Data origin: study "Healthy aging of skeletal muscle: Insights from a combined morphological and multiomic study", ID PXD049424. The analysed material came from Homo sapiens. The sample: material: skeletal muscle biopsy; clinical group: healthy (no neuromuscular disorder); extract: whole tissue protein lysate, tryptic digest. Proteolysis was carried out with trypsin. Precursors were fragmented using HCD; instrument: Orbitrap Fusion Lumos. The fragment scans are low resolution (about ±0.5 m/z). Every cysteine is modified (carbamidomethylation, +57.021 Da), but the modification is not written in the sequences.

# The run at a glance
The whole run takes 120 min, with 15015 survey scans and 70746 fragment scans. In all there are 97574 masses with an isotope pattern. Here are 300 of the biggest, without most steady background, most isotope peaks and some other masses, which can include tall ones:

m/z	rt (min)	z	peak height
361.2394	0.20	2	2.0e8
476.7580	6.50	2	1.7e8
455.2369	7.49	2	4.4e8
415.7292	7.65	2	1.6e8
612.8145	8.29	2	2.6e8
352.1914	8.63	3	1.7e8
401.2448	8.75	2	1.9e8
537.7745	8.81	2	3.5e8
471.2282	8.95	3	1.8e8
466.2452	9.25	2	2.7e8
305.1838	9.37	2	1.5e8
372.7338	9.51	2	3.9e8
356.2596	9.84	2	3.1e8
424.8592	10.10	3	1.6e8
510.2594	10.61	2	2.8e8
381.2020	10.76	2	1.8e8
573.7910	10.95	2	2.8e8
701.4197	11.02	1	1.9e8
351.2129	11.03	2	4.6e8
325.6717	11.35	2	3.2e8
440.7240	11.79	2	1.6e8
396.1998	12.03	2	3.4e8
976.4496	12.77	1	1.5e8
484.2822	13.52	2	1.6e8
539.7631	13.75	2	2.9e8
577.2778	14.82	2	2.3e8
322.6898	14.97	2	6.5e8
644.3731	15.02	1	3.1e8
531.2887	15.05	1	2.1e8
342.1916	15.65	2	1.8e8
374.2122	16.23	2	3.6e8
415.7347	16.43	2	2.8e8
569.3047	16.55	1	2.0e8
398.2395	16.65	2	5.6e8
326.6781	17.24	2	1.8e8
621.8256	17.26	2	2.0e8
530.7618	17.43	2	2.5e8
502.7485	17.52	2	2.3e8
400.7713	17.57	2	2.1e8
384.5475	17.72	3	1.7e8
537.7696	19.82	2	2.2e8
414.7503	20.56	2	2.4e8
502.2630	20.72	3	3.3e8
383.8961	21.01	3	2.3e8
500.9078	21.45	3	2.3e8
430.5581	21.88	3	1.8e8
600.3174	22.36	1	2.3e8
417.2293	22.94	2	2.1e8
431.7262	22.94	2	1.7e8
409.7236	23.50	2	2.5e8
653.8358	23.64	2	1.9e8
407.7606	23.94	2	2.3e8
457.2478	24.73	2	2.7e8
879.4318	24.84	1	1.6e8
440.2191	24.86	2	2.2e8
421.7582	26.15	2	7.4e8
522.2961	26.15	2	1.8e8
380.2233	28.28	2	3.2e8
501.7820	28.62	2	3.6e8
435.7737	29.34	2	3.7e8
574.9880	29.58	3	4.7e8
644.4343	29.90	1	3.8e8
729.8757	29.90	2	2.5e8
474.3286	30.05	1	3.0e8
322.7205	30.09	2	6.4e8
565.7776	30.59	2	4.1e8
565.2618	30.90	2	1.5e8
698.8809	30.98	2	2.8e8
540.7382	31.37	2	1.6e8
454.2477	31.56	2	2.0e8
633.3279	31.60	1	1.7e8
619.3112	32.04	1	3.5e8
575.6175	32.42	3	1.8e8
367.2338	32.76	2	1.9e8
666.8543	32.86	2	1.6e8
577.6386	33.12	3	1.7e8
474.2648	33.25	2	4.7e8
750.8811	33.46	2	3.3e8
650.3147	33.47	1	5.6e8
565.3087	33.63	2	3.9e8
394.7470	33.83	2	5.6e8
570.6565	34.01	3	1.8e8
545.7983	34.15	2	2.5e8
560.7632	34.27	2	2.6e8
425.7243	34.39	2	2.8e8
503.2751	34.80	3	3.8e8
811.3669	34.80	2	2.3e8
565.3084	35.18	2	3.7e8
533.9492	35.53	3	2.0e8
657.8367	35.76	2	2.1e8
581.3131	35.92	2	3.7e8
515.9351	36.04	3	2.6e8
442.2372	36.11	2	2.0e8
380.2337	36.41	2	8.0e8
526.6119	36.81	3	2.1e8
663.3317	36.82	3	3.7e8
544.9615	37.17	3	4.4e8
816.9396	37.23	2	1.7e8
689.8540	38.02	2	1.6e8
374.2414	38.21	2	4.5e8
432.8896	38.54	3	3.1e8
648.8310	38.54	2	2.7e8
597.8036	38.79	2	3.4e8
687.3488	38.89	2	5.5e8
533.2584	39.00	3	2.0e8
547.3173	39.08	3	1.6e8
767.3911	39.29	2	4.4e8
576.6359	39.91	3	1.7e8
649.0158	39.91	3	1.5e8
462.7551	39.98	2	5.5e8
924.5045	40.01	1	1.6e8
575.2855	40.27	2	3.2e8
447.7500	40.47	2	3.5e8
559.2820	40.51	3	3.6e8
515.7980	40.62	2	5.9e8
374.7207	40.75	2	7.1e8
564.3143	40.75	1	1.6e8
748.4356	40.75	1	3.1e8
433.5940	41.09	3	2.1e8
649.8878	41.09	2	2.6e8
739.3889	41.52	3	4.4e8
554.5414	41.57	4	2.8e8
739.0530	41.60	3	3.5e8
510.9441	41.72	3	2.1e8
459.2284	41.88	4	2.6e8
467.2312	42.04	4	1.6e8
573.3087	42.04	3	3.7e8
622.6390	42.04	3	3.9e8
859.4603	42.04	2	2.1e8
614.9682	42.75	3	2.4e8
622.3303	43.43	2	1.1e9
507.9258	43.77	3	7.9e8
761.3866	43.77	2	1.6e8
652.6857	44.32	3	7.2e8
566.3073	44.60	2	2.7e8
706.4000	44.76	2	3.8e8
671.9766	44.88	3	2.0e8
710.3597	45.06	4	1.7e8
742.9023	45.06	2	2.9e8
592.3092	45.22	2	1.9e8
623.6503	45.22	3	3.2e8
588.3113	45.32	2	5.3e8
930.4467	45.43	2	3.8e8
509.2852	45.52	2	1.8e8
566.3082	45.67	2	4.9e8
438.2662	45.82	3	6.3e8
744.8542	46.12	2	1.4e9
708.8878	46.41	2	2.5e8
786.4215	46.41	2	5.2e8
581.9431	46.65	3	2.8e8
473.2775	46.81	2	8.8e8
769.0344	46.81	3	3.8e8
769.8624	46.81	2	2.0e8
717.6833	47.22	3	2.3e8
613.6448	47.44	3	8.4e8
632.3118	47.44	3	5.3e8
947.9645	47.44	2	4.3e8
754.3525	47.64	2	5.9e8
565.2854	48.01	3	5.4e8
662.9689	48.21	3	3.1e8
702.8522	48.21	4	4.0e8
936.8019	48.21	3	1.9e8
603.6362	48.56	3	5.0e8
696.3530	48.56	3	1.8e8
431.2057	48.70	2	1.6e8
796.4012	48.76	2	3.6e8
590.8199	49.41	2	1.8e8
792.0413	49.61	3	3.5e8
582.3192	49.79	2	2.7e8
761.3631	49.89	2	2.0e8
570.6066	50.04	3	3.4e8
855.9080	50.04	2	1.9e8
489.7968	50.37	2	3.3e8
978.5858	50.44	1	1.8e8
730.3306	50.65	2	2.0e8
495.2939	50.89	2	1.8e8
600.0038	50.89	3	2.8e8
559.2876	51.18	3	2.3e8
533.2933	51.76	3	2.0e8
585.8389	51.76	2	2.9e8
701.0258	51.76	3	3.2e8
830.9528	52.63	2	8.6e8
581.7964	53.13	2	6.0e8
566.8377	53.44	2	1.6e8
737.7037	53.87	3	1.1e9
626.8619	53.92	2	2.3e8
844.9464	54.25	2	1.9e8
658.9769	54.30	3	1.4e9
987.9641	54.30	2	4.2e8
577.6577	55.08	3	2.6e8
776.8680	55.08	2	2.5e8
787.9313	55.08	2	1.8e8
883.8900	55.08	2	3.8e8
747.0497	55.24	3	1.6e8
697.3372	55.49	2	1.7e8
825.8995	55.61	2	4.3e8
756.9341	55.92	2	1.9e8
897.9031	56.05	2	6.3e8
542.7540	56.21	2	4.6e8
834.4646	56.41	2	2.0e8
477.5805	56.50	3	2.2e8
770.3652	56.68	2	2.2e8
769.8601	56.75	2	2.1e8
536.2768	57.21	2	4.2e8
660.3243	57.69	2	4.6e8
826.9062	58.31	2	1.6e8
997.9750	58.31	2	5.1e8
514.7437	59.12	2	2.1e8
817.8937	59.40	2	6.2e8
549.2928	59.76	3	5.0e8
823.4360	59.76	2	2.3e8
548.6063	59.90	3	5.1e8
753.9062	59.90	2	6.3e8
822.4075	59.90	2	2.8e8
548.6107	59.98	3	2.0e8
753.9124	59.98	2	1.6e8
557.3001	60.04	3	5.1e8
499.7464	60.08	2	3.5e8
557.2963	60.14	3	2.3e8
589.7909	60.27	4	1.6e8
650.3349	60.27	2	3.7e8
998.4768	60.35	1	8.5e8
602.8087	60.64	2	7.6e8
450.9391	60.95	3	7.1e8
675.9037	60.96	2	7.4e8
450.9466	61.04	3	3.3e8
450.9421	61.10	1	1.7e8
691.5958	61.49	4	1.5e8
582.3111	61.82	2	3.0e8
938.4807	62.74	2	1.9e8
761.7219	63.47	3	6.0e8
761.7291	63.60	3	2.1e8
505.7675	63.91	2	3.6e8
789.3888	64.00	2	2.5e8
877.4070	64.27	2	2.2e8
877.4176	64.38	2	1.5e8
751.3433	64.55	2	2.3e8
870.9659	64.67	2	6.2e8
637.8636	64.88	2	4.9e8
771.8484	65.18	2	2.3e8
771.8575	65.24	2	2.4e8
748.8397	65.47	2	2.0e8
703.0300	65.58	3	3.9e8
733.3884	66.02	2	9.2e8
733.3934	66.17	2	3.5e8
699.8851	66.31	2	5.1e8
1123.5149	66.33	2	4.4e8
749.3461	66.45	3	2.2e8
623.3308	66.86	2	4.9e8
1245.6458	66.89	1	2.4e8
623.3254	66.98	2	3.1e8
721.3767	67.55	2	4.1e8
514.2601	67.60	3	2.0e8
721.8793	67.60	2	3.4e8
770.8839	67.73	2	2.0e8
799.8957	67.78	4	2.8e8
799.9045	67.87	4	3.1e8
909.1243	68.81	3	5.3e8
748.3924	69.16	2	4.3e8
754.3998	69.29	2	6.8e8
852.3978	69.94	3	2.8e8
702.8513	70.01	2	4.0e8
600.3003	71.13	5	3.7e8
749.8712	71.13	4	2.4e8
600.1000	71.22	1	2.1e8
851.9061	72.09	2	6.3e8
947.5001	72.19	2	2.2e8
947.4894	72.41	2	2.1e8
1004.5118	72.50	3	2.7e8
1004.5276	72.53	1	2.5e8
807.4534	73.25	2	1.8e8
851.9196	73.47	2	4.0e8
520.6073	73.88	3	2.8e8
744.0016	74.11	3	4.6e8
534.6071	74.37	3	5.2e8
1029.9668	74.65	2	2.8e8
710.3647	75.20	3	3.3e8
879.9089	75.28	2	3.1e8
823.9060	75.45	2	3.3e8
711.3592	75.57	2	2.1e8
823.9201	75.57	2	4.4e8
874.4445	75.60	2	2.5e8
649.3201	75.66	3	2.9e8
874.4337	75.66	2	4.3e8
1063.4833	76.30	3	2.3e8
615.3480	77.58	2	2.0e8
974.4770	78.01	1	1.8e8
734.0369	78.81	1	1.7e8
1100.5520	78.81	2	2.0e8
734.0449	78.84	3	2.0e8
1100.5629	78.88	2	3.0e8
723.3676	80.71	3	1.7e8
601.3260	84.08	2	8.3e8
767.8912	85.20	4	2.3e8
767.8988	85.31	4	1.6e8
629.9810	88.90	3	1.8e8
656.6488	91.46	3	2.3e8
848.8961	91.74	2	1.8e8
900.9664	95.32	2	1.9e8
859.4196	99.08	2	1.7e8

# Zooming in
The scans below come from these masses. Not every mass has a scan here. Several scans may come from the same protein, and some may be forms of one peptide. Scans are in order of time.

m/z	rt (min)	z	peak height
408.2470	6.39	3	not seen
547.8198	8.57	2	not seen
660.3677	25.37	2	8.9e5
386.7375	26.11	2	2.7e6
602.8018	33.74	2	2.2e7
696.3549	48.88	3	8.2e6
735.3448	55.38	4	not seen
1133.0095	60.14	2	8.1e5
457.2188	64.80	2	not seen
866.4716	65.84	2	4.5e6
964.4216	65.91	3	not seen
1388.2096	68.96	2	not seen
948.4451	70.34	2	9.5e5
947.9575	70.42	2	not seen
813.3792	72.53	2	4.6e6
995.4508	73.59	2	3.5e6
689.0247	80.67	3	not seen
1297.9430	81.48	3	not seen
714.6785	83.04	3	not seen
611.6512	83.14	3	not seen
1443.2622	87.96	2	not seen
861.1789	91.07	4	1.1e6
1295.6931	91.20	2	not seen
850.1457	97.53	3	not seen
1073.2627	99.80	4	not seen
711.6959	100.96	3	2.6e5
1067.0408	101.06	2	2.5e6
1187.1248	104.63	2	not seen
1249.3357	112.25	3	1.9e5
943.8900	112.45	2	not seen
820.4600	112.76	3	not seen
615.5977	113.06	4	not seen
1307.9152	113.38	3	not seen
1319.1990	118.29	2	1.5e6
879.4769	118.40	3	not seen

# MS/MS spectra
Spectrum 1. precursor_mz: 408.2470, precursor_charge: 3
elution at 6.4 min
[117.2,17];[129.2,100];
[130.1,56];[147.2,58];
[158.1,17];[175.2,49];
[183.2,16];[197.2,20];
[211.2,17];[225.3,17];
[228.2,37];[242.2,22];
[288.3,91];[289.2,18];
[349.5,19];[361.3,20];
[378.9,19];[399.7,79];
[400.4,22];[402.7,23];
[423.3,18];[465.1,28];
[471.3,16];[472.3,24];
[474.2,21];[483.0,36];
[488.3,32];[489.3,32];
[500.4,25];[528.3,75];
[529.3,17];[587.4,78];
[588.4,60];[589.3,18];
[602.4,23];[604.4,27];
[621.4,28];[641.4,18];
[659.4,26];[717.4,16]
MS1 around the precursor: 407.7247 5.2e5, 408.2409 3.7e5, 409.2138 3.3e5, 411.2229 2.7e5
Annotated peaks: 147.2 -> y1; 361.3 -> y3; 489.3 -> y4; 602.4 -> y5; 242.2 -> b2; 621.4 -> b5; 288.3 -> b7+++; 129.2 -> y1-H2O; 472.3 -> y4-NH3
Likeliest peptide: KIQNHIQTLK
Certainty: confident
Protein: Dystrophin (DMD, P11532)

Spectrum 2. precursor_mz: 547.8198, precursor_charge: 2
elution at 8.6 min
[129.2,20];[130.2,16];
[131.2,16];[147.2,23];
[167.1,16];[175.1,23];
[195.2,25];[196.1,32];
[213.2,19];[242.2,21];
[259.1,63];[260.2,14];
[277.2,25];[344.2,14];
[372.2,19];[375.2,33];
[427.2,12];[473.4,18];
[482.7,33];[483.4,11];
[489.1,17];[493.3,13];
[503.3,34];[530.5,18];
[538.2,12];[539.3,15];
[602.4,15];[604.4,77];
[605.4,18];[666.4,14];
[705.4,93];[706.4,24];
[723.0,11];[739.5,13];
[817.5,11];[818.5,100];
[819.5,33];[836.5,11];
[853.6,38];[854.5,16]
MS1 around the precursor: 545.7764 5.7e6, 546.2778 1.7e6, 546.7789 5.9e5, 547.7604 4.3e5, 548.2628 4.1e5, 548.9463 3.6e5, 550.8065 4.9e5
Against scan 1, this peptide measures about 128.09 Da lighter. Recurring here: that scan's y1, y4 and y5. Shifted by that mass: that scan's b5 to 493.3 (b4 here).
Annotated peaks: 147.2 -> y1; 489.1 -> y4; 602.4 -> y5; 739.5 -> y6; 853.6 -> y7; 427.2 -> y7++; 242.2 -> b2; 493.3 -> b4; 129.2 -> y1-H2O; 344.2 -> y3-NH3; 836.5 -> y7-NH3; 817.5 -> b7-H2O; 818.5 -> b7-NH3; 819.5 -> b7-NH3 isotope; 854.5 -> y7 isotope
Likeliest peptide: IQNHIQTLK
Certainty: confident
Protein: Dystrophin (DMD, P11532)

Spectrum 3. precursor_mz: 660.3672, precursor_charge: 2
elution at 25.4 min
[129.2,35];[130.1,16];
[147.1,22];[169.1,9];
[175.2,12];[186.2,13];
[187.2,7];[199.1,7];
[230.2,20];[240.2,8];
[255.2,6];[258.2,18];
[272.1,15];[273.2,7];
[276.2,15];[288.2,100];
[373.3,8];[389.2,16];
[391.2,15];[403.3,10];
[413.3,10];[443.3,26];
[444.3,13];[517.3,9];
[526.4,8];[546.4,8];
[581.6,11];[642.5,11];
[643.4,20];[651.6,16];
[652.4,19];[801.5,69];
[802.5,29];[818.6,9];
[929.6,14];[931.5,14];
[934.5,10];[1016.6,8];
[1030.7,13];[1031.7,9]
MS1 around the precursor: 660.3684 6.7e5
Annotated peaks: 147.1 -> y1; 276.2 -> y2; 389.2 -> y3; 801.5 -> y7; 929.6 -> y8; 1030.7 -> y9; 581.6 -> y10++; 391.2 -> b4; 818.6 -> b8; 931.5 -> b9; 129.2 -> y1-H2O; 258.2 -> y2-H2O; 272.1 -> b3-H2O; 373.3 -> b4-H2O; 1016.6 -> a10; 651.6 -> p-H2O++; 802.5 -> y7 isotope; 1031.7 -> y9 isotope
Likeliest peptide: ASMTKPTTIIEK
Certainty: confident
Protein: Fatty acid-binding protein, heart (FABP3, P05413)

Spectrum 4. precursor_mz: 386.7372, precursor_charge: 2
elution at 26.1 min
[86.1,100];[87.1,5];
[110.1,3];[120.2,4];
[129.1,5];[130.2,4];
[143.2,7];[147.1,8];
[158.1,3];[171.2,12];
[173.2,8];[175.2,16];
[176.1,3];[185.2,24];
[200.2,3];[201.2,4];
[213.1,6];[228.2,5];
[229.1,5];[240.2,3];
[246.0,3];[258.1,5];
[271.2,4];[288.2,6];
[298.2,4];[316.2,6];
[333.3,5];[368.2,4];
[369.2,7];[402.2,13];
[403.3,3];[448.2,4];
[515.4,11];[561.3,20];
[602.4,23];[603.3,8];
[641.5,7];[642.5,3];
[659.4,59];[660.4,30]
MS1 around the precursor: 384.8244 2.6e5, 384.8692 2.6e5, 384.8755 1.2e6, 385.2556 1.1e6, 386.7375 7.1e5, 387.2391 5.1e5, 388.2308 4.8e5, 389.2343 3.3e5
Annotated peaks: 175.2 -> y1; 288.2 -> y2; 402.2 -> y3; 515.4 -> y4; 602.4 -> y5; 659.4 -> y6; 171.2 -> b2; 258.1 -> b3; 158.1 -> y1-NH3; 271.2 -> y2-NH3; 641.5 -> y6-H2O; 240.2 -> b3-H2O; 143.2 -> a2; 403.3 -> y3 isotope; 603.3 -> y5 isotope; 642.5 -> y6-H2O isotope; 660.4 -> y6 isotope
Likeliest peptide: LGSLNLR
Certainty: confident
Protein: Dystrophin (DMD, P11532)

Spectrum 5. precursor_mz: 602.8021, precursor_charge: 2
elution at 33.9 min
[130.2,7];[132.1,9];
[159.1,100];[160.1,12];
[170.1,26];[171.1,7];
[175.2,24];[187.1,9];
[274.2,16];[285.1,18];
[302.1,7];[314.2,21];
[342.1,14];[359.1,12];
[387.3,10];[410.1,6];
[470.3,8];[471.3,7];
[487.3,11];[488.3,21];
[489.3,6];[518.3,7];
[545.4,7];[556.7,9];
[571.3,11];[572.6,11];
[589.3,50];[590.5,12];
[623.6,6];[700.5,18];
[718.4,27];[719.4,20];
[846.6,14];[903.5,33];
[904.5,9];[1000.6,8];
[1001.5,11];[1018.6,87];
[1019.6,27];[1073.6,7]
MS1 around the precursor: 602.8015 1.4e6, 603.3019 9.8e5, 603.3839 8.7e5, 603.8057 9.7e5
Annotated peaks: 175.2 -> y1; 387.3 -> y3; 488.3 -> y4; 589.3 -> y5; 718.4 -> y6; 846.6 -> y7; 903.5 -> y8; 1018.6 -> y9; 302.1 -> b2; 359.1 -> b3; 487.3 -> b4; 571.3 -> y5-H2O; 700.5 -> y6-H2O; 1000.6 -> y9-H2O; 1001.5 -> y9-NH3; 285.1 -> b2-NH3; 274.2 -> y2 or a2; 489.3 -> y4 isotope; 590.5 -> y5 isotope; 904.5 -> y8 isotope; 1019.6 -> y9 isotope
Likeliest peptide: WDGQETTLVR
Certainty: confident
Protein: Fatty acid-binding protein, heart (FABP3, P05413)

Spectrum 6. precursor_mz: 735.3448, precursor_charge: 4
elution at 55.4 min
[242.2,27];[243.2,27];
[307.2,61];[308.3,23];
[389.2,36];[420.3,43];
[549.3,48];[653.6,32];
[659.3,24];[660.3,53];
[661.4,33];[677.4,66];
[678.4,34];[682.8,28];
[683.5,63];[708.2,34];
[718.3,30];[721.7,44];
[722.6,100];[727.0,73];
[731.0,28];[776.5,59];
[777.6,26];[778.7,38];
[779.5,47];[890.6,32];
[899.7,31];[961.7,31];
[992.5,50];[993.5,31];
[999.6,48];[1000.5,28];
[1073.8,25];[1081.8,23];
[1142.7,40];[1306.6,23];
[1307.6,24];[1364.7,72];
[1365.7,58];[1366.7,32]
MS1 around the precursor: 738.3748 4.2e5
Annotated peaks: 307.2 -> y2; 420.3 -> y3; 549.3 -> y4; 677.4 -> y5; 776.5 -> y6; 992.5 -> y8; 1364.7 -> y12; 682.8 -> y12++; 961.7 -> y17++; 1081.8 -> b19++; 721.7 -> b19+++; 659.3 -> y5-H2O; 1306.6 -> b11-H2O; 1073.8 -> b19-NH3++; 1307.6 -> b11-NH3 or b23-H2O++; 678.4 -> y5 isotope; 777.6 -> y6 isotope; 993.5 -> y8 isotope; 1365.7 -> y12 isotope
Likeliest peptide: QN[+0.9840]YLAEHCPPLHIPGSMSEVQELCK
Certainty: possible
Close rivals: Q[+0.9840]NYLAEHCPPLHIPGSMSEVQELCK (unlikely); QNYLAEHCPPLHIPGSMSEVQELCK isolated at M+1 (unlikely)
Protein: Troponin I, fast skeletal muscle (TNNI2, P48788), if the peptide is right

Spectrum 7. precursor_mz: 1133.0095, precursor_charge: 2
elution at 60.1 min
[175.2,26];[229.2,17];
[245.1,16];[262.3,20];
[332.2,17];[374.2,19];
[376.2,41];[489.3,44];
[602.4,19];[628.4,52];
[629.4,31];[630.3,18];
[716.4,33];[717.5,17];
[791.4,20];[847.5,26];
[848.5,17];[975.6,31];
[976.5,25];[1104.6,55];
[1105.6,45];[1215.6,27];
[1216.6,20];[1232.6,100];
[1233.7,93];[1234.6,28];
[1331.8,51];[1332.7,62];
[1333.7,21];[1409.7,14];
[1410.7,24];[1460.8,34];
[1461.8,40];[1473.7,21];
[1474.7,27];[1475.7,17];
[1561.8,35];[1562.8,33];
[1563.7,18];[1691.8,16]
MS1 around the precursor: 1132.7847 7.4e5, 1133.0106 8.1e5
Annotated peaks: 175.2 -> y1; 262.3 -> y2; 376.2 -> y3; 489.3 -> y4; 602.4 -> y5; 717.5 -> y6; 848.5 -> y7; 976.5 -> y8; 1105.6 -> y9; 1233.7 -> y10; 1332.7 -> y11; 1461.8 -> y12; 1562.8 -> y13; 1691.8 -> y14; 245.1 -> y2-NH3; 1215.6 -> y10-H2O; 1234.6 -> y10 isotope; 1333.7 -> y11 isotope; 1563.7 -> y13 isotope
Likeliest peptide: LSEDEETEVQEQMN[+0.9840]LLNSR
Certainty: possible
Close rivals: LSEDEETEVQEQ[+0.9840]MNLLNSR (unlikely); LSEDEETEVQ[+0.9840]EQMNLLNSR (unlikely)
Same sequence; the site is what is uncertain.
Protein: Dystrophin (DMD, P11532)

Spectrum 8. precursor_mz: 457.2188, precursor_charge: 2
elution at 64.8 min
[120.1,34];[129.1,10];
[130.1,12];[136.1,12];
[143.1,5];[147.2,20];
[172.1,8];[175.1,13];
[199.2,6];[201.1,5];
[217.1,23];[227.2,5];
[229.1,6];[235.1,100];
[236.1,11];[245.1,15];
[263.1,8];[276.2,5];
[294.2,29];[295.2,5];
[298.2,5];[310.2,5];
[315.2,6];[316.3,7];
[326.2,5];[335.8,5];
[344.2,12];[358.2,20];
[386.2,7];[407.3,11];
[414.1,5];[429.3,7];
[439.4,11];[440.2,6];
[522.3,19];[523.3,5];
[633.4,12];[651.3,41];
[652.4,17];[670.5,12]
Annotated peaks: 147.2 -> y1; 294.2 -> y2; 407.3 -> y3; 522.3 -> y4; 651.3 -> y5; 326.2 -> y5++; 263.1 -> b2; 129.1 -> y1-H2O; 130.1 -> y1-NH3; 276.2 -> y2-H2O; 633.4 -> y5-H2O; 245.1 -> b2-H2O; 235.1 -> a2; 120.1 -> F immonium; 523.3 -> y4 isotope; 652.4 -> y5 isotope
Likeliest peptide: DFEDLFK
Certainty: probable
Protein: Dystrophin (DMD, P11532)

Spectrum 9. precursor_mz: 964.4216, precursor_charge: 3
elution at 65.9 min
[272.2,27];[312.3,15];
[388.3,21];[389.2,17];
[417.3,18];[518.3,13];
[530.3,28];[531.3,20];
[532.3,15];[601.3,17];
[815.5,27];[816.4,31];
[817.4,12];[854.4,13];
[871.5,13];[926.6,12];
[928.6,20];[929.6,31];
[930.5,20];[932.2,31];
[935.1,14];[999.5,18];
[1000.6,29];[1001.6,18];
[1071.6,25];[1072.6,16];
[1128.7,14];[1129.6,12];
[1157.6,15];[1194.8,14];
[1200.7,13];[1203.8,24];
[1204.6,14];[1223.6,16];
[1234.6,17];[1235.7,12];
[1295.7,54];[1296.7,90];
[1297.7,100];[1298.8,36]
Annotated peaks: 388.3 -> b4; 871.5 -> b9; 1071.6 -> b11; 1234.6 -> b12; 926.6 -> y16-H3PO4++; 854.4 -> b9-NH3; 1203.8 -> y22-H3PO4++ or y21++; 932.2 -> p-H3PO4+++; 1072.6 -> b11 isotope; 1235.7 -> b12 isotope
Likeliest peptide: KMGAPESGLAEYLFDKHTLGDS[+79.9663]DNES
Certainty: unlikely
Close rivals: KMGAPESGLAEYLFDKHTLGDSDNES[+79.9663] (unlikely); KMGAPESGLAEYLFDKHT[+79.9663]LGDSDNES (unlikely)
Same sequence; the site is what is uncertain.
Protein: Ferritin heavy chain (FTH1, P02794), if the peptide is right

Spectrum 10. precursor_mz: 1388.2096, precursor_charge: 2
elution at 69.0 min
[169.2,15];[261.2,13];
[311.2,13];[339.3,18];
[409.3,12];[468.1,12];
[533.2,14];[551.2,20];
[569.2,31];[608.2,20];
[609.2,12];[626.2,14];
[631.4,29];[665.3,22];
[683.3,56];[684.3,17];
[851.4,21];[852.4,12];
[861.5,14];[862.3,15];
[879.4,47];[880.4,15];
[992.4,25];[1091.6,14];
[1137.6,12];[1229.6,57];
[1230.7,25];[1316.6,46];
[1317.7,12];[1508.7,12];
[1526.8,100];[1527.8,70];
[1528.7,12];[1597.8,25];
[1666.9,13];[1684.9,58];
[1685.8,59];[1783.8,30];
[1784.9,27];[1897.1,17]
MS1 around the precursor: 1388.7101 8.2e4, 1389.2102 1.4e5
Annotated peaks: 261.2 -> y2; 631.4 -> y5; 1229.6 -> y10; 1316.6 -> y11; 1526.8 -> y13; 1597.8 -> y14; 1684.9 -> y15; 1783.8 -> y16; 1897.1 -> y17; 339.3 -> b3; 468.1 -> b4; 569.2 -> b5; 626.2 -> b6; 683.3 -> b7; 879.4 -> b9; 992.4 -> b10; 1091.6 -> b11; 1137.6 -> b22++; 1508.7 -> y13-H2O; 1666.9 -> y15-H2O; 551.2 -> b5-H2O; 608.2 -> b6-H2O; 665.3 -> b7-H2O; 861.5 -> b9-H2O; 862.3 -> b9-NH3; 311.2 -> a3; 851.4 -> a9; 684.3 -> b7 isotope; 880.4 -> b9 isotope; 1230.7 -> y10 isotope; 1317.7 -> y11 isotope; 1527.8 -> y13 isotope; 1685.8 -> y15 isotope; 1784.9 -> y16 isotope
Likeliest peptide: [-17.0265]-QLNETGGPVLVSAPISPEEQDKLENK
Certainty: confident
Protein: Dystrophin (DMD, P11532)

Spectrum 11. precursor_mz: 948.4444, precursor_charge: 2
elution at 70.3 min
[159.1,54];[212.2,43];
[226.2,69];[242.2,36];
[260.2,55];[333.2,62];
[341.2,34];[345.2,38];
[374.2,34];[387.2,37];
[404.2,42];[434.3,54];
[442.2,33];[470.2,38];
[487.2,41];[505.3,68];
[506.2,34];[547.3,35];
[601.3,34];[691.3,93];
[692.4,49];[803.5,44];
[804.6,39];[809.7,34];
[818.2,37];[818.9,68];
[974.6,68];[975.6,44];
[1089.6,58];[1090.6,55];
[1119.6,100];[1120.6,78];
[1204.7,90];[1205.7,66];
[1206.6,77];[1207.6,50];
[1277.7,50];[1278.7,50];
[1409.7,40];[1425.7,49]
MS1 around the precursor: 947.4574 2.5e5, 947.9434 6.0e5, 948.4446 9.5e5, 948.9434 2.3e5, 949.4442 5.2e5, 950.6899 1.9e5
Annotated peaks: 260.2 -> y2; 1120.6 -> y10; 1207.6 -> y11; 1278.7 -> y12; 1409.7 -> y13; 226.2 -> b3; 487.2 -> b5; 1089.6 -> b11; 242.2 -> y2-H2O; 601.3 -> b6-NH3; 345.2 -> a4; 470.2 -> b5-NH3 or y4-H2O
Likeliest peptide: GPAFNMASPESDFGIN[+0.9840]LK
Certainty: possible
Close rivals: GPAFN[+0.9840]MASPESDFGINLK (unlikely)
Same sequence; the site is what is uncertain.
Protein: Neuroblast differentiation-associated protein AHNAK (AHNAK, Q09666), if the peptide is right

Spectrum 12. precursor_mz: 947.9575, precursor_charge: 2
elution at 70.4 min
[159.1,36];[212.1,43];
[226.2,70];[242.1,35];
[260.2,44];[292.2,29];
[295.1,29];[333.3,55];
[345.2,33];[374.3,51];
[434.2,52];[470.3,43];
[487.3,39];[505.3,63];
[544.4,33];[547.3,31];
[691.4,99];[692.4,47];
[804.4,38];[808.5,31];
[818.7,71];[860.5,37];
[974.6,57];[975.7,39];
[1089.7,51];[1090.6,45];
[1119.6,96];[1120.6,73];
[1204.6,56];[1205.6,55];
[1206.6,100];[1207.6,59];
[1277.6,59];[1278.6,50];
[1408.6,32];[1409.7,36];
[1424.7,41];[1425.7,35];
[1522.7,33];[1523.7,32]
Annotated peaks: 260.2 -> y2; 374.3 -> y3; 487.3 -> y4; 544.4 -> y5; 691.4 -> y6; 1119.6 -> y10; 1206.6 -> y11; 1277.6 -> y12; 1522.7 -> y14; 226.2 -> b3; 1204.6 -> b12; 242.1 -> y2-H2O; 470.3 -> b5-NH3; 345.2 -> a4; 1408.6 -> y13 or b14; 692.4 -> y6 isotope; 1120.6 -> y10 isotope; 1207.6 -> y11 isotope; 1278.6 -> y12 isotope; 1523.7 -> y14 isotope
Likeliest peptide: GPAFNMASPESDFGINLK
Certainty: confident
Protein: Neuroblast differentiation-associated protein AHNAK (AHNAK, Q09666)

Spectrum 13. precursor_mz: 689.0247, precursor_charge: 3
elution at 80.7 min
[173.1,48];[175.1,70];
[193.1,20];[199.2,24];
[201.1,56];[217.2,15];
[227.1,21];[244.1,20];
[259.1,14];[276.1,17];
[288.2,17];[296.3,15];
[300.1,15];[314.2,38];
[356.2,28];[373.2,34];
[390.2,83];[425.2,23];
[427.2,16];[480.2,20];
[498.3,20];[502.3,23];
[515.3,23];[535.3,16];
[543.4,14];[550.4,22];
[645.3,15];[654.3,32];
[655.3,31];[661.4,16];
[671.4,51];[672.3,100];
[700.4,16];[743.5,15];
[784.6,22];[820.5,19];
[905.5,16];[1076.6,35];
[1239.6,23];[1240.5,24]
Annotated peaks: 175.1 -> y1; 288.2 -> y2; 425.2 -> y3; 700.4 -> y5; 1076.6 -> y8; 1239.6 -> y9; 784.6 -> y13++; 201.1 -> b2; 314.2 -> b3; 427.2 -> b4; 498.3 -> b5; 535.3 -> y4-H2O; 173.1 -> a2
Likeliest peptide: SLLLAGAAEYDNFFQHLR
Certainty: confident
Protein: Isoform 2 of CLIP-associating protein 1 (CLASP1, Q7Z460-2) (or a close relative)

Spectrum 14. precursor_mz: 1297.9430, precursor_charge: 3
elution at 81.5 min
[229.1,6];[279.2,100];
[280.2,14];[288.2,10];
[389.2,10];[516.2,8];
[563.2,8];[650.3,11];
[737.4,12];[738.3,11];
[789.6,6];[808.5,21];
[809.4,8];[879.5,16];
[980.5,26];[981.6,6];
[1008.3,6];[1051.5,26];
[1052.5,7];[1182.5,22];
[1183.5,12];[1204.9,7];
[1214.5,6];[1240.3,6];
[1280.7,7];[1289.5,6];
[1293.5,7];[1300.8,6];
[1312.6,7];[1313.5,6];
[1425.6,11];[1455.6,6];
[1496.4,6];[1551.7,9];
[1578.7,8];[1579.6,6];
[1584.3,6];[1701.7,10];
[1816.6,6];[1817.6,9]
Annotated peaks: 1289.5 -> b12
Likeliest peptide: SYGSRNGGIPHYLRQTEDVAEVLNHCASSNWSER isolated at M+2
Certainty: unlikely
Close rivals: SYGSRN[+0.9840]GGIPHYLRQTEDVAEVLNHCASSNWSER isolated at M+1 (unlikely)
Deamidation and a 13C precursor both add about 1 Da.
Protein: Isoform 2 of CLIP-associating protein 1 (CLASP1, Q7Z460-2) (or a close relative), if the peptide is right

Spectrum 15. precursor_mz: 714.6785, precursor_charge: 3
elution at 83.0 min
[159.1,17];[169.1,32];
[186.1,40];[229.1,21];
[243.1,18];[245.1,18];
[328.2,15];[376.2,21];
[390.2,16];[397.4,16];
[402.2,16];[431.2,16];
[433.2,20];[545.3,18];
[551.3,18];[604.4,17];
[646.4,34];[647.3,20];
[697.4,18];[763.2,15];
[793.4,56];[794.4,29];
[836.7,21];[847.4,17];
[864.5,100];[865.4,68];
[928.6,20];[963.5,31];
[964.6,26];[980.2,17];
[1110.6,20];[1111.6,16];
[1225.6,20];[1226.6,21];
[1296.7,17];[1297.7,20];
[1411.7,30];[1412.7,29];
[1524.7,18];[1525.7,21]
Annotated peaks: 431.2 -> y3; 545.3 -> y4; 646.4 -> y5; 793.4 -> y6; 397.4 -> y6++; 864.5 -> y7; 963.5 -> y8; 1110.6 -> y9; 1225.6 -> y10; 1296.7 -> y11; 1411.7 -> y12; 1524.7 -> y13; 763.2 -> y13++; 836.7 -> y14++; 186.1 -> b2; 243.1 -> b3; 604.4 -> y10-H2O++; 697.4 -> y12-H2O++; 169.1 -> b2-NH3; 433.2 -> y11+++ or y7++; 847.4 -> y7-NH3 or b16-H2O++; 794.4 -> y6 isotope; 865.4 -> y7 isotope; 1111.6 -> y9 isotope; 1412.7 -> y12 isotope; 1525.7 -> y13 isotope
Likeliest peptide: GQGPMFLDADFVAFTNHFK
Certainty: confident
Protein: Dystrophin (DMD, P11532)

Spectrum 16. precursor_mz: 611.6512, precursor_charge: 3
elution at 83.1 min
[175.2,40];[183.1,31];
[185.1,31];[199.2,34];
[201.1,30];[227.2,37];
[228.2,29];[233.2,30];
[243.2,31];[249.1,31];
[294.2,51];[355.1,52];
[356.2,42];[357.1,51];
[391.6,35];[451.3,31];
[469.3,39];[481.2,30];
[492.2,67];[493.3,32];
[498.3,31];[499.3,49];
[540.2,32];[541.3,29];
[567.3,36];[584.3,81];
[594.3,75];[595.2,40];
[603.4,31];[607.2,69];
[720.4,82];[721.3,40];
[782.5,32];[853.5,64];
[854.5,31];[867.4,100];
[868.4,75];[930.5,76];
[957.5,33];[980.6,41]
Annotated peaks: 175.2 -> y1; 492.2 -> y3; 607.2 -> y4; 720.4 -> y5; 867.4 -> y6; 980.6 -> y7; 243.2 -> b2; 469.3 -> b4; 391.6 -> b7++; 853.5 -> b8; 721.3 -> y5 isotope; 854.5 -> b8 isotope
Likeliest peptide: NKPEIEAALFLDWMR
Certainty: confident
Protein: Dystrophin (DMD, P11532)

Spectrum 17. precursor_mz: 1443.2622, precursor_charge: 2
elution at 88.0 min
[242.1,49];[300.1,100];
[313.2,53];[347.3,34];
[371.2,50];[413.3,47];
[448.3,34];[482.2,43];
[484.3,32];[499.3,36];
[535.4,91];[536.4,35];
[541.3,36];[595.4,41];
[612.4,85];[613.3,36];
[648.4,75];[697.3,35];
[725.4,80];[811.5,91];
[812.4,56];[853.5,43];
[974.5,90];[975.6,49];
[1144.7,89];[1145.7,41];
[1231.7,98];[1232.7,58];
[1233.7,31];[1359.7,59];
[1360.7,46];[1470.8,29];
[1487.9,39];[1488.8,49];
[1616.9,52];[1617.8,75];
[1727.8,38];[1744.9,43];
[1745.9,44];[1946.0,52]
Annotated peaks: 347.3 -> y3; 448.3 -> y4; 535.4 -> y5; 648.4 -> y6; 811.5 -> y7; 974.5 -> y8; 1144.7 -> y10; 1231.7 -> y11; 1359.7 -> y12; 1487.9 -> y13; 1616.9 -> y14; 1744.9 -> y15; 300.1 -> b3; 413.3 -> b4; 541.3 -> b5; 612.4 -> b6; 725.4 -> b7; 853.5 -> b8; 1470.8 -> y13-NH3; 595.4 -> b6-NH3; 536.4 -> y5 isotope; 613.3 -> b6 isotope; 812.4 -> y7 isotope; 975.6 -> y8 isotope; 1145.7 -> y10 isotope; 1232.7 -> y11 isotope; 1360.7 -> y12 isotope; 1745.9 -> y15 isotope
Likeliest peptide: LGELQALQSSLQEQQSGLYYLSTTVK isolated at M+1
Certainty: probable
Protein: Dystrophin (DMD, P11532)

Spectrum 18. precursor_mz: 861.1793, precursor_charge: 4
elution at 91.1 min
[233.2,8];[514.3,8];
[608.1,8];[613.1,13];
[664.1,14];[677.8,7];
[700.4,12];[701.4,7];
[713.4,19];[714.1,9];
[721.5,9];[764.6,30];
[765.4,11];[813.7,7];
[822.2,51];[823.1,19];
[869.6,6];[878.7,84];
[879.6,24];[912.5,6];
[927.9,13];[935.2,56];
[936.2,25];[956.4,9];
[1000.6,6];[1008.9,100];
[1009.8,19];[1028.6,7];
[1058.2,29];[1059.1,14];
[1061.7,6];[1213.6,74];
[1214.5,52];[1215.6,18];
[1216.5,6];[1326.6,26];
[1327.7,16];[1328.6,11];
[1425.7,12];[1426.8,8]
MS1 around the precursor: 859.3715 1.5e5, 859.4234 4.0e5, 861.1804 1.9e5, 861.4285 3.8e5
Annotated peaks: 700.4 -> y6; 912.5 -> y8; 677.8 -> y12++; 721.5 -> y13++; 765.4 -> y14++; 878.7 -> y16++; 935.2 -> y17++; 1008.9 -> y18++; 956.4 -> b9; 514.3 -> b10++; 1213.6 -> b12; 1326.6 -> b13; 664.1 -> b13++; 1425.7 -> b14; 713.4 -> b14++; 233.2 -> a2; 701.4 -> y6 isotope; 1214.5 -> b12 isotope; 1327.7 -> b13 isotope; 1426.8 -> b14 isotope
Likeliest peptide: YPPPAVESDAADIVFLIDSSEGVR[+0.9840]PDGFAHIR
Certainty: unlikely
Protein: Collagen alpha-3(VI) chain (COL6A3, P12111), if the peptide is right

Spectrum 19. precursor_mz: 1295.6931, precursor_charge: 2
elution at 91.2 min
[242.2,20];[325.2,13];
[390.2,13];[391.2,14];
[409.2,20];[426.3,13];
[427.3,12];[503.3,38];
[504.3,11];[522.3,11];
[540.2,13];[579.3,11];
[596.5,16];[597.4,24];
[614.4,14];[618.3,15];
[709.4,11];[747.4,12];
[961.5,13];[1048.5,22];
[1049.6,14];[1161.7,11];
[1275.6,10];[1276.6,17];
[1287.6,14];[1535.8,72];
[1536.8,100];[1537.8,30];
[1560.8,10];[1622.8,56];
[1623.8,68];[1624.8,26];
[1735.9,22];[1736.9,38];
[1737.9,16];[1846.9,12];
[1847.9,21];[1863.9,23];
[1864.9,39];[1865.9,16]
Annotated peaks: 390.2 -> y3; 503.3 -> y4; 618.3 -> y5; 747.4 -> y6; 961.5 -> y8; 1048.5 -> y9; 1161.7 -> y10; 1275.6 -> y11; 1535.8 -> y13; 1622.8 -> y14; 1735.9 -> y15; 1863.9 -> y16; 242.2 -> b2; 614.4 -> b6; 1846.9 -> y16-NH3; 325.2 -> b3-H2O; 426.3 -> b4-H2O; 540.2 -> b5-NH3; 596.5 -> b6-H2O; 597.4 -> b6-NH3; 709.4 -> b7-H2O; 504.3 -> y4 isotope; 1049.6 -> y9 isotope; 1623.8 -> y14 isotope
Likeliest peptide: QLTTLGIQLSPYNLSTLEDLNTR
Certainty: confident
Protein: Dystrophin (DMD, P11532)

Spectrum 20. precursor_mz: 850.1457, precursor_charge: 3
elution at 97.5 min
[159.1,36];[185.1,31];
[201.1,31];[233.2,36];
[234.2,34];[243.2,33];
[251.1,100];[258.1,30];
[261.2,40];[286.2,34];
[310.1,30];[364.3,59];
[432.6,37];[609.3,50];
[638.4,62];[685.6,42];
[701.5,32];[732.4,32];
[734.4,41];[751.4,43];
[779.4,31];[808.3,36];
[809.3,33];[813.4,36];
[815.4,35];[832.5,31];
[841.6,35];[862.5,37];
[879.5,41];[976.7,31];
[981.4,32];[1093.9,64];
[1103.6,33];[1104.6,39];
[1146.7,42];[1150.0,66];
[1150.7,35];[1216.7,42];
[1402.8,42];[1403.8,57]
Annotated peaks: 734.4 -> y6; 862.5 -> y7; 1103.6 -> y9; 1216.7 -> y10; 1402.8 -> y11; 751.4 -> y12++; 808.3 -> y13++; 1150.0 -> y19++; 251.1 -> b2; 364.3 -> b3; 1146.7 -> b10; 233.2 -> b2-H2O; 159.1 -> W immonium
Likeliest peptide: LHLSLQELLVWLQLKDDELSR
Certainty: confident
Protein: Dystrophin (DMD, P11532)

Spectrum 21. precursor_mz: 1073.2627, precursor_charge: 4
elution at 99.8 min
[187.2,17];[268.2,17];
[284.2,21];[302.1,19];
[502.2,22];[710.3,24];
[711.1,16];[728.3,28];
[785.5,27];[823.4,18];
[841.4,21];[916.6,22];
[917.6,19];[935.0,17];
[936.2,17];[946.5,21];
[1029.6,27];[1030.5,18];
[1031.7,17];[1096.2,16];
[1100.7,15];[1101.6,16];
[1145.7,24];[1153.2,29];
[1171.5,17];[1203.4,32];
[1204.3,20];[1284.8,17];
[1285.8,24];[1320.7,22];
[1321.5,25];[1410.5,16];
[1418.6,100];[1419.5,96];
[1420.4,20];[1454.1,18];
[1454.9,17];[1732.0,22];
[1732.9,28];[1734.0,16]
Annotated peaks: 284.2 -> y2; 785.5 -> y7; 916.6 -> y8; 1029.6 -> y9; 1100.7 -> y10; 1732.0 -> y16; 1096.2 -> y20++; 1203.4 -> y22++; 1284.8 -> y23++; 1320.7 -> y24++; 1418.6 -> y26++; 1454.1 -> y27++; 728.3 -> b6; 841.4 -> b7; 710.3 -> b6-H2O; 823.4 -> b7-H2O; 1030.5 -> y9 isotope; 1732.9 -> y16 isotope
Likeliest peptide: DYCGTMIIDGEEAPVAYTLDDTKPEGNYAAIMGFILAHK
Certainty: probable
Protein: Amine oxidase [flavin-containing] B (MAOB, P27338)

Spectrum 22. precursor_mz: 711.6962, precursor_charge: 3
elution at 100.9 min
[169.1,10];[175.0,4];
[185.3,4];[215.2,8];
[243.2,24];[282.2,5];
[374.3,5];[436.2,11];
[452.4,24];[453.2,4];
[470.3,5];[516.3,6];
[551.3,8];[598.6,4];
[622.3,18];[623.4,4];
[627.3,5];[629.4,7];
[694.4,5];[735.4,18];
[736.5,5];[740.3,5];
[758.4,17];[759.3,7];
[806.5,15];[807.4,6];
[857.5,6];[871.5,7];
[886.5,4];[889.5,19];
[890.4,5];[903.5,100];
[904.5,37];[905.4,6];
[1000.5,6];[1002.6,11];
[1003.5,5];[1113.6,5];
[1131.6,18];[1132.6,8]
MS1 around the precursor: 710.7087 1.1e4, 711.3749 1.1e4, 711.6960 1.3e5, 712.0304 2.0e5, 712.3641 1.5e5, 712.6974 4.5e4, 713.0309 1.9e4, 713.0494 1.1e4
Annotated peaks: 175.0 -> y1; 436.2 -> y3; 551.3 -> y4; 622.3 -> y5; 735.4 -> y6; 806.5 -> y7; 903.5 -> y8; 452.4 -> y8++; 243.2 -> b2; 374.3 -> b3; 758.4 -> b7; 889.5 -> b8; 886.5 -> y8-NH3; 627.3 -> b6-H2O; 740.3 -> b7-H2O; 215.2 -> a2; 1002.6 -> y9 or b9; 1131.6 -> y10 or b10; 623.4 -> y5 isotope; 736.5 -> y6 isotope; 759.3 -> b7 isotope; 807.4 -> y7 isotope; 890.4 -> b8 isotope; 904.5 -> y8 isotope
Likeliest peptide: LEMPSSLMLEVPALADFNR
Certainty: confident
Protein: Dystrophin (DMD, P11532)

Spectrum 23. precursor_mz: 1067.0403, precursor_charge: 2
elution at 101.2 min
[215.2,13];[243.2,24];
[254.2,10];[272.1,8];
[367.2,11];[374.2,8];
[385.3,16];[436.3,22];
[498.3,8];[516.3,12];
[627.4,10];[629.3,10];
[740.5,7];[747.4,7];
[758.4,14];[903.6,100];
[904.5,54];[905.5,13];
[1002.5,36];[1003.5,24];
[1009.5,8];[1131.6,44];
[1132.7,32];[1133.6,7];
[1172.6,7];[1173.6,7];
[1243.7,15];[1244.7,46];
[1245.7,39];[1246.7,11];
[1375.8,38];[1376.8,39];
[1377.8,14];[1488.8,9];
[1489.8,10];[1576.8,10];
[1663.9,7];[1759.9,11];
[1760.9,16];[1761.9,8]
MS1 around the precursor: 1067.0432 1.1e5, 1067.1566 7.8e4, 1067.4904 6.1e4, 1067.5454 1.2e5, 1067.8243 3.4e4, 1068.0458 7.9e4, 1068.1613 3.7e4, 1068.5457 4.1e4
The same neutral mass as scan 22, at another charge and at about the same time. Recurring here: scan 22's b2, b3, b7, y3 and y8.
Annotated peaks: 436.3 -> y3; 903.6 -> y8; 1002.5 -> y9; 1131.6 -> y10; 1244.7 -> y11; 1375.8 -> y12; 1488.8 -> y13; 1759.9 -> y16; 243.2 -> b2; 374.2 -> b3; 758.4 -> b7; 272.1 -> y2-NH3; 627.4 -> b6-H2O; 740.5 -> b7-H2O; 215.2 -> a2; 904.5 -> y8 isotope; 1003.5 -> y9 isotope; 1132.7 -> y10 isotope; 1245.7 -> y11 isotope; 1376.8 -> y12 isotope; 1489.8 -> y13 isotope
Likeliest peptide: LEMPSSLMLEVPALADFNR
Certainty: confident
Protein: Dystrophin (DMD, P11532)

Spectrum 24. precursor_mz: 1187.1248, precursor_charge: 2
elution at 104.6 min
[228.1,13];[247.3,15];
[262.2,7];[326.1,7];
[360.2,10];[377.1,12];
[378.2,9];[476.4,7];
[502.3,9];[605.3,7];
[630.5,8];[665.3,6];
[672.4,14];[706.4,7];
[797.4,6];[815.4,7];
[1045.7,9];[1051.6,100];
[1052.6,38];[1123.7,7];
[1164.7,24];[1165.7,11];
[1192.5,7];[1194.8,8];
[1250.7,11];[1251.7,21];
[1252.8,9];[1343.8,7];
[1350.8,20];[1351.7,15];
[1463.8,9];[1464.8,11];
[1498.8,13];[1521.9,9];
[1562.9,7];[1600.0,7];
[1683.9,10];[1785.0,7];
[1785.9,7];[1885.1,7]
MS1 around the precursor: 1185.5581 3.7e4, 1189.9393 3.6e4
Annotated peaks: 502.3 -> y4; 665.3 -> y5; 1123.7 -> y9; 1194.8 -> y10; 1251.7 -> y11; 1350.8 -> y12; 1463.8 -> y13; 1683.9 -> y15; 1785.0 -> y16; 228.1 -> b2; 1250.7 -> b12; 672.4 -> b6-H2O; 1252.8 -> y11 isotope; 1351.7 -> y12 isotope; 1785.9 -> y16 isotope
Likeliest peptide: INFDVTGYIVGAN[+0.9840]IETYLLEK
Certainty: likely
Protein: Myosin-11 (MYH11, P35749) (or a close relative), if the peptide is right

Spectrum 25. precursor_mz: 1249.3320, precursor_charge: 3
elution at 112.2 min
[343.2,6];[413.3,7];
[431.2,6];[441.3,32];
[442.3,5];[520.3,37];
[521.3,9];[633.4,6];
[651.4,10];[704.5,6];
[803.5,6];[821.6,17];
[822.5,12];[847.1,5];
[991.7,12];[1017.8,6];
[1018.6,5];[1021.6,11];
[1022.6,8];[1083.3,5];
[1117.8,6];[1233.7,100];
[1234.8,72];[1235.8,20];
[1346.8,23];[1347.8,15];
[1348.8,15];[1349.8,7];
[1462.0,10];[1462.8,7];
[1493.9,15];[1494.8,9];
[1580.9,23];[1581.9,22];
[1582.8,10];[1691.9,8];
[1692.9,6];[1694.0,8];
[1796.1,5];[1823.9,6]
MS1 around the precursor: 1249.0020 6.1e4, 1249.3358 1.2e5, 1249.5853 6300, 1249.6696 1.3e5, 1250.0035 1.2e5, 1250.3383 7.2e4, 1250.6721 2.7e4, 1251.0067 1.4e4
Annotated peaks: 520.3 -> y4; 704.5 -> y6; 1021.6 -> y9; 1233.7 -> y11; 1346.8 -> y12; 1493.9 -> y13; 1580.9 -> y14; 1694.0 -> y15; 441.3 -> b5; 651.4 -> b7; 821.6 -> b9; 991.7 -> b11; 1348.8 -> b15; 1462.0 -> b16; 1691.9 -> b18; 1017.8 -> b21-H2O++; 1117.8 -> b23-H2O++; 413.3 -> a5; 442.3 -> b5 isotope; 1022.6 -> y9 isotope; 1234.8 -> y11 isotope; 1347.8 -> y12 isotope; 1349.8 -> b15 isotope; 1494.8 -> y13 isotope; 1581.9 -> y14 isotope; 1692.9 -> b18 isotope
Likeliest peptide: RGGAVPIGIGIGNADITEMQTISFIPDFAVAIPTFR isolated at M+1
Certainty: likely
Protein: Collagen alpha-3(VI) chain (COL6A3, P12111), if the peptide is right

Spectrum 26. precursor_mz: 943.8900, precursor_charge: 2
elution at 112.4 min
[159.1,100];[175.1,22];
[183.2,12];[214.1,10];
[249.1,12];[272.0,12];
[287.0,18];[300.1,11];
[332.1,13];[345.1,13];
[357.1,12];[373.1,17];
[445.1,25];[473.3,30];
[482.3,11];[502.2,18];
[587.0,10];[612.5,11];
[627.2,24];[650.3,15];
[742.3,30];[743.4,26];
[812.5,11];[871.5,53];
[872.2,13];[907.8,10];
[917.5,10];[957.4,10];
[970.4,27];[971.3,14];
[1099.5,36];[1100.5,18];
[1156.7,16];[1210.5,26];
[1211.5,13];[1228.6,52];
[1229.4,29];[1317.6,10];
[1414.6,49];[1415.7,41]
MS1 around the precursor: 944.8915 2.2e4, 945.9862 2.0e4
Annotated peaks: 175.1 -> y1; 627.2 -> y4; 742.3 -> y5; 871.5 -> y6; 970.4 -> y7; 1099.5 -> y8; 1228.6 -> y9; 1414.6 -> y10; 473.3 -> b3; 917.5 -> b6; 1210.5 -> y9-H2O; 159.1 -> W immonium; 971.3 -> y7 isotope; 1100.5 -> y8 isotope; 1229.4 -> y9 isotope; 1415.7 -> y10 isotope
Likeliest peptide: [+42.0106]-MLWWEEVEDCYER
Certainty: confident
Protein: Dystrophin (DMD, P11532)

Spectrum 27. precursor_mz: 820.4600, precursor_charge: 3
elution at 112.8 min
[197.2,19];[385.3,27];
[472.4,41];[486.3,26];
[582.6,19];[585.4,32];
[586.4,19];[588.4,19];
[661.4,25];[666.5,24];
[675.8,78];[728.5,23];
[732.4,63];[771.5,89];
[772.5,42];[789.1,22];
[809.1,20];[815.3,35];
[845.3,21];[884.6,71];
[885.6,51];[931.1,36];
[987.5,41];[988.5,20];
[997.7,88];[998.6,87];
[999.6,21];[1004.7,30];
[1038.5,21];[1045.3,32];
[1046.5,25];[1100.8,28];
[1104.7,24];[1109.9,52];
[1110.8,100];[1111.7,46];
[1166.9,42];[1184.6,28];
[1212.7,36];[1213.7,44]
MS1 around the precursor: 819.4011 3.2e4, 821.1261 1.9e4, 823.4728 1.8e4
Annotated peaks: 385.3 -> y3; 472.4 -> y4; 585.4 -> y5; 771.5 -> y6; 884.6 -> y7; 997.7 -> y8; 1110.8 -> y9; 931.1 -> y15++; 987.5 -> y16++; 1045.3 -> y17++; 1109.9 -> y18++; 486.3 -> b4; 728.5 -> b6; 1212.7 -> b10; 675.8 -> b11++; 732.4 -> b12++; 845.3 -> b14++; 1038.5 -> b17++; 1100.8 -> y18-H2O++; 666.5 -> b11-H2O++; 772.5 -> y6 isotope; 885.6 -> y7 isotope; 1111.7 -> y9 isotope
Likeliest peptide: KLEDLEEQLNHLLLWLSPIR
Certainty: confident
Protein: Dystrophin (DMD, P11532)

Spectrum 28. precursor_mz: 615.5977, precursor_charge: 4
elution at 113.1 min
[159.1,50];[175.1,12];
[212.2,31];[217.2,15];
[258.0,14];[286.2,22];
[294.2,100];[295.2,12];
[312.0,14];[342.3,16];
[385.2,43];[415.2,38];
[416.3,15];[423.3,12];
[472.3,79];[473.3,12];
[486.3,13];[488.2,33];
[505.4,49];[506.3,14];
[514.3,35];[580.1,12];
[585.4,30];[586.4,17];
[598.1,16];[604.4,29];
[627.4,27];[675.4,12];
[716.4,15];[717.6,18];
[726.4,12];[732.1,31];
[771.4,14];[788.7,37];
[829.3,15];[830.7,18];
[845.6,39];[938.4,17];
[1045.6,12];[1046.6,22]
The same neutral mass as scan 27, in a different charge state and at about the same time. The peaks in common include that scan's b4, b11++, b12++, y3, y4, y5 and y6.
Annotated peaks: 175.1 -> y1; 385.2 -> y3; 472.3 -> y4; 585.4 -> y5; 771.4 -> y6; 486.3 -> b4; 675.4 -> b11++; 732.1 -> b12++; 488.2 -> b12+++; 788.7 -> b13++; 938.4 -> b15++; 598.1 -> b10-H2O++; 159.1 -> W immonium; 473.3 -> y4 isotope
Likeliest peptide: KLEDLEEQLNHLLLWLSPIR
Certainty: confident
Protein: Dystrophin (DMD, P11532)

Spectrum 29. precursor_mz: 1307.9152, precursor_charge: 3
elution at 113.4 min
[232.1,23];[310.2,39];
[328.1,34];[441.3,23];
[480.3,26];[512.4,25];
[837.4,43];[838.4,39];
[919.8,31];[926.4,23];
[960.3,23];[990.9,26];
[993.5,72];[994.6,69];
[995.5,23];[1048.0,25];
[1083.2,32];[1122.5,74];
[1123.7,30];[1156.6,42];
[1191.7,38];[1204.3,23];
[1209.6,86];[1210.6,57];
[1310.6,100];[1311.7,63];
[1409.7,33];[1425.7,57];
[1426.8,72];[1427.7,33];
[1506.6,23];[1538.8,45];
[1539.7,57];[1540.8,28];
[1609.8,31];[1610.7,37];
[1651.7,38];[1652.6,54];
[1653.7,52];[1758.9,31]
Annotated peaks: 232.1 -> y2; 480.3 -> y4; 837.4 -> y7; 993.5 -> y9; 1122.5 -> y10; 1209.6 -> y11; 1310.6 -> y12; 1425.7 -> y13; 1538.8 -> y14; 1609.8 -> y15; 1048.0 -> b17++; 1123.7 -> y10 isotope; 1210.6 -> y11 isotope; 1311.7 -> y12 isotope; 1610.7 -> y15 isotope
Likeliest peptide: CPCCYGPLE[+14.0157]CPVFPTELAFALDTSEGVNQDTFGR
Certainty: unlikely
Close rivals: CPCCYGPLECPVFPTE[+14.0157]LAFALDTSEGVNQDTFGR (unlikely)
Same sequence; the site is what is uncertain.
Protein: Collagen alpha-3(VI) chain (COL6A3, P12111), if the peptide is right

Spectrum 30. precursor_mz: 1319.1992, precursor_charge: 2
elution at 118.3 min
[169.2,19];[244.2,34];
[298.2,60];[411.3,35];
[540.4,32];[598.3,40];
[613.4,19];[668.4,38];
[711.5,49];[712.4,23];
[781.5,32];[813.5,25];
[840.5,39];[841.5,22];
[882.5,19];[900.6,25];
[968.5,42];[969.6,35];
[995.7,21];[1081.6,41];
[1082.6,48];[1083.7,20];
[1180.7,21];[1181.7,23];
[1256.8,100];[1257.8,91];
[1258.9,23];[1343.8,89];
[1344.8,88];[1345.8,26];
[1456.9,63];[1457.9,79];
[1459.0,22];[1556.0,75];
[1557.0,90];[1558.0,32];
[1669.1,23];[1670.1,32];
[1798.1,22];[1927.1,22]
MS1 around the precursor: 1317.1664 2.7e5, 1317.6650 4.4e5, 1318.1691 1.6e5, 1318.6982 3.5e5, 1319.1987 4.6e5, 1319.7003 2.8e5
Annotated peaks: 244.2 -> y2; 1256.8 -> y12; 1343.8 -> y13; 1456.9 -> y14; 1556.0 -> y15; 1669.1 -> y16; 1798.1 -> y17; 1927.1 -> y18; 598.3 -> b6; 711.5 -> b7; 840.5 -> b8; 1082.6 -> b10; 1181.7 -> b11; 169.2 -> b2-NH3; 712.4 -> b7 isotope; 841.5 -> b8 isotope; 1083.7 -> b10 isotope; 1257.8 -> y12 isotope; 1344.8 -> y13 isotope
Likeliest peptide: NADPAELEQ[+0.9840]IVLSPAFILAAESLPK
Certainty: possible
Close rivals: NADPAELEQIVLSPAFILAAESLPK isolated at M+1 (unlikely)
Deamidation and a 13C precursor both add about 1 Da.
Protein: Collagen alpha-3(VI) chain (COL6A3, P12111), if the peptide is right

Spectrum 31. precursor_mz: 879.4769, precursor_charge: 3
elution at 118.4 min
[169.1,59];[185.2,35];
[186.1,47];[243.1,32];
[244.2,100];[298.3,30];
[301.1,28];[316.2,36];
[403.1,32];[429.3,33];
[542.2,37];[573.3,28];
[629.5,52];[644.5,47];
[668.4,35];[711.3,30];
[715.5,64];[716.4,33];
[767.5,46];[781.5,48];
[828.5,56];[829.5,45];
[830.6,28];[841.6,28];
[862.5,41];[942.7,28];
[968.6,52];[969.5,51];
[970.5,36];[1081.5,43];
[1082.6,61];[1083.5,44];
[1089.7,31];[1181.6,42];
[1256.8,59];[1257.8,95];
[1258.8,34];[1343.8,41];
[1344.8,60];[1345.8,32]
Annotated peaks: 244.2 -> y2; 573.3 -> y5; 644.5 -> y6; 715.5 -> y7; 828.5 -> y8; 1256.8 -> y12; 1343.8 -> y13; 186.1 -> b2; 301.1 -> b3; 711.3 -> b7; 968.6 -> b9; 1081.5 -> b10; 169.1 -> b2-NH3; 716.4 -> y7 isotope
Likeliest peptide: NADPAELEQIVLSPAFILAAESLPK
Certainty: confident
Protein: Collagen alpha-3(VI) chain (COL6A3, P12111)

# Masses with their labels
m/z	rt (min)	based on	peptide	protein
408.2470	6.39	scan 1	KIQNHIQTLK	DMD
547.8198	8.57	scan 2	IQNHIQTLK	DMD
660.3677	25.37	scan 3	ASMTKPTTIIEK	FABP3
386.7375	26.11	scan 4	LGSLNLR	DMD
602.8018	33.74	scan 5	WDGQETTLVR	FABP3
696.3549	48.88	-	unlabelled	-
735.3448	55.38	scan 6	QN[+0.9840]YLAEHCPPLHIPGSMSEVQELCK (uncertain)	TNNI2, if the peptide is right
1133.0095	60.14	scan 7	LSEDEETEVQEQMN[+0.9840]LLNSR (site uncertain)	DMD
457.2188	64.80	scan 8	DFEDLFK	DMD
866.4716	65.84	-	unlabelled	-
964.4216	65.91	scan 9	KMGAPESGLAEYLFDKHTLGDS[+79.9663]DNES (only a guess)	FTH1, if the peptide is right
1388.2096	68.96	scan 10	[-17.0265]-QLNETGGPVLVSAPISPEEQDKLENK	DMD
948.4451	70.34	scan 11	GPAFNMASPESDFGIN[+0.9840]LK (only a guess)	AHNAK, if the peptide is right
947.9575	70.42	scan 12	GPAFNMASPESDFGINLK	AHNAK
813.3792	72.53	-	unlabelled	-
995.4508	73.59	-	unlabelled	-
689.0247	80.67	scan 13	SLLLAGAAEYDNFFQHLR	CLASP1 (or a close relative)
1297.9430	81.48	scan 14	SYGSRNGGIPHYLRQTEDVAEVLNHCASSNWSER isolated at M+2 (only a guess)	CLASP1 (or a close relative), if the peptide is right
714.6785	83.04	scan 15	GQGPMFLDADFVAFTNHFK	DMD
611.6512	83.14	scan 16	NKPEIEAALFLDWMR	DMD
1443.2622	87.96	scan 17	LGELQALQSSLQEQQSGLYYLSTTVK isolated at M+1	DMD
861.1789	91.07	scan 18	YPPPAVESDAADIVFLIDSSEGVR[+0.9840]PDGFAHIR (only a guess)	COL6A3, if the peptide is right
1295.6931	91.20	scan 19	QLTTLGIQLSPYNLSTLEDLNTR	DMD
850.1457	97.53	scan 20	LHLSLQELLVWLQLKDDELSR	DMD
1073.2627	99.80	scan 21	DYCGTMIIDGEEAPVAYTLDDTKPEGNYAAIMGFILAHK	MAOB
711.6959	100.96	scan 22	LEMPSSLMLEVPALADFNR	DMD
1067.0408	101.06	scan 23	LEMPSSLMLEVPALADFNR	DMD
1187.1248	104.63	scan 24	INFDVTGYIVGAN[+0.9840]IETYLLEK (uncertain)	MYH11 (or a close relative), if the peptide is right
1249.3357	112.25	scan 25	RGGAVPIGIGIGNADITEMQTISFIPDFAVAIPTFR isolated at M+1 (uncertain)	COL6A3, if the peptide is right
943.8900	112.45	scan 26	[+42.0106]-MLWWEEVEDCYER	DMD
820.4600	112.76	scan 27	KLEDLEEQLNHLLLWLSPIR	DMD
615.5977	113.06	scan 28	KLEDLEEQLNHLLLWLSPIR	DMD
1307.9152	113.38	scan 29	CPCCYGPLE[+14.0157]CPVFPTELAFALDTSEGVNQDTFGR (only a guess)	COL6A3, if the peptide is right
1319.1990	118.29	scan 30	NADPAELEQ[+0.9840]IVLSPAFILAAESLPK (uncertain)	COL6A3, if the peptide is right
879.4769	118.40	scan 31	NADPAELEQIVLSPAFILAAESLPK	COL6A3

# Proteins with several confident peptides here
- Scans 1, 2, 4, 7, 8, 10, 15, 16, 17, 19, 20, 22, 23, 26, 27 and 28: 14 peptides of Dystrophin (DMD, P11532). These scans cover residues 1-13, 412-430, 901-919, 979-1004, 1052-1061, 2027-2033, 2185-2191, 2269-2294, 2329-2348, 2459-2477, 2810-2830, 3001-3023 and 3272-3286 of its 3685 residues.
- Scans 3 and 5: 2 peptides of Fatty acid-binding protein, heart (FABP3, P05413). These scans cover residues 34-45 and 98-107 of its 133 residues.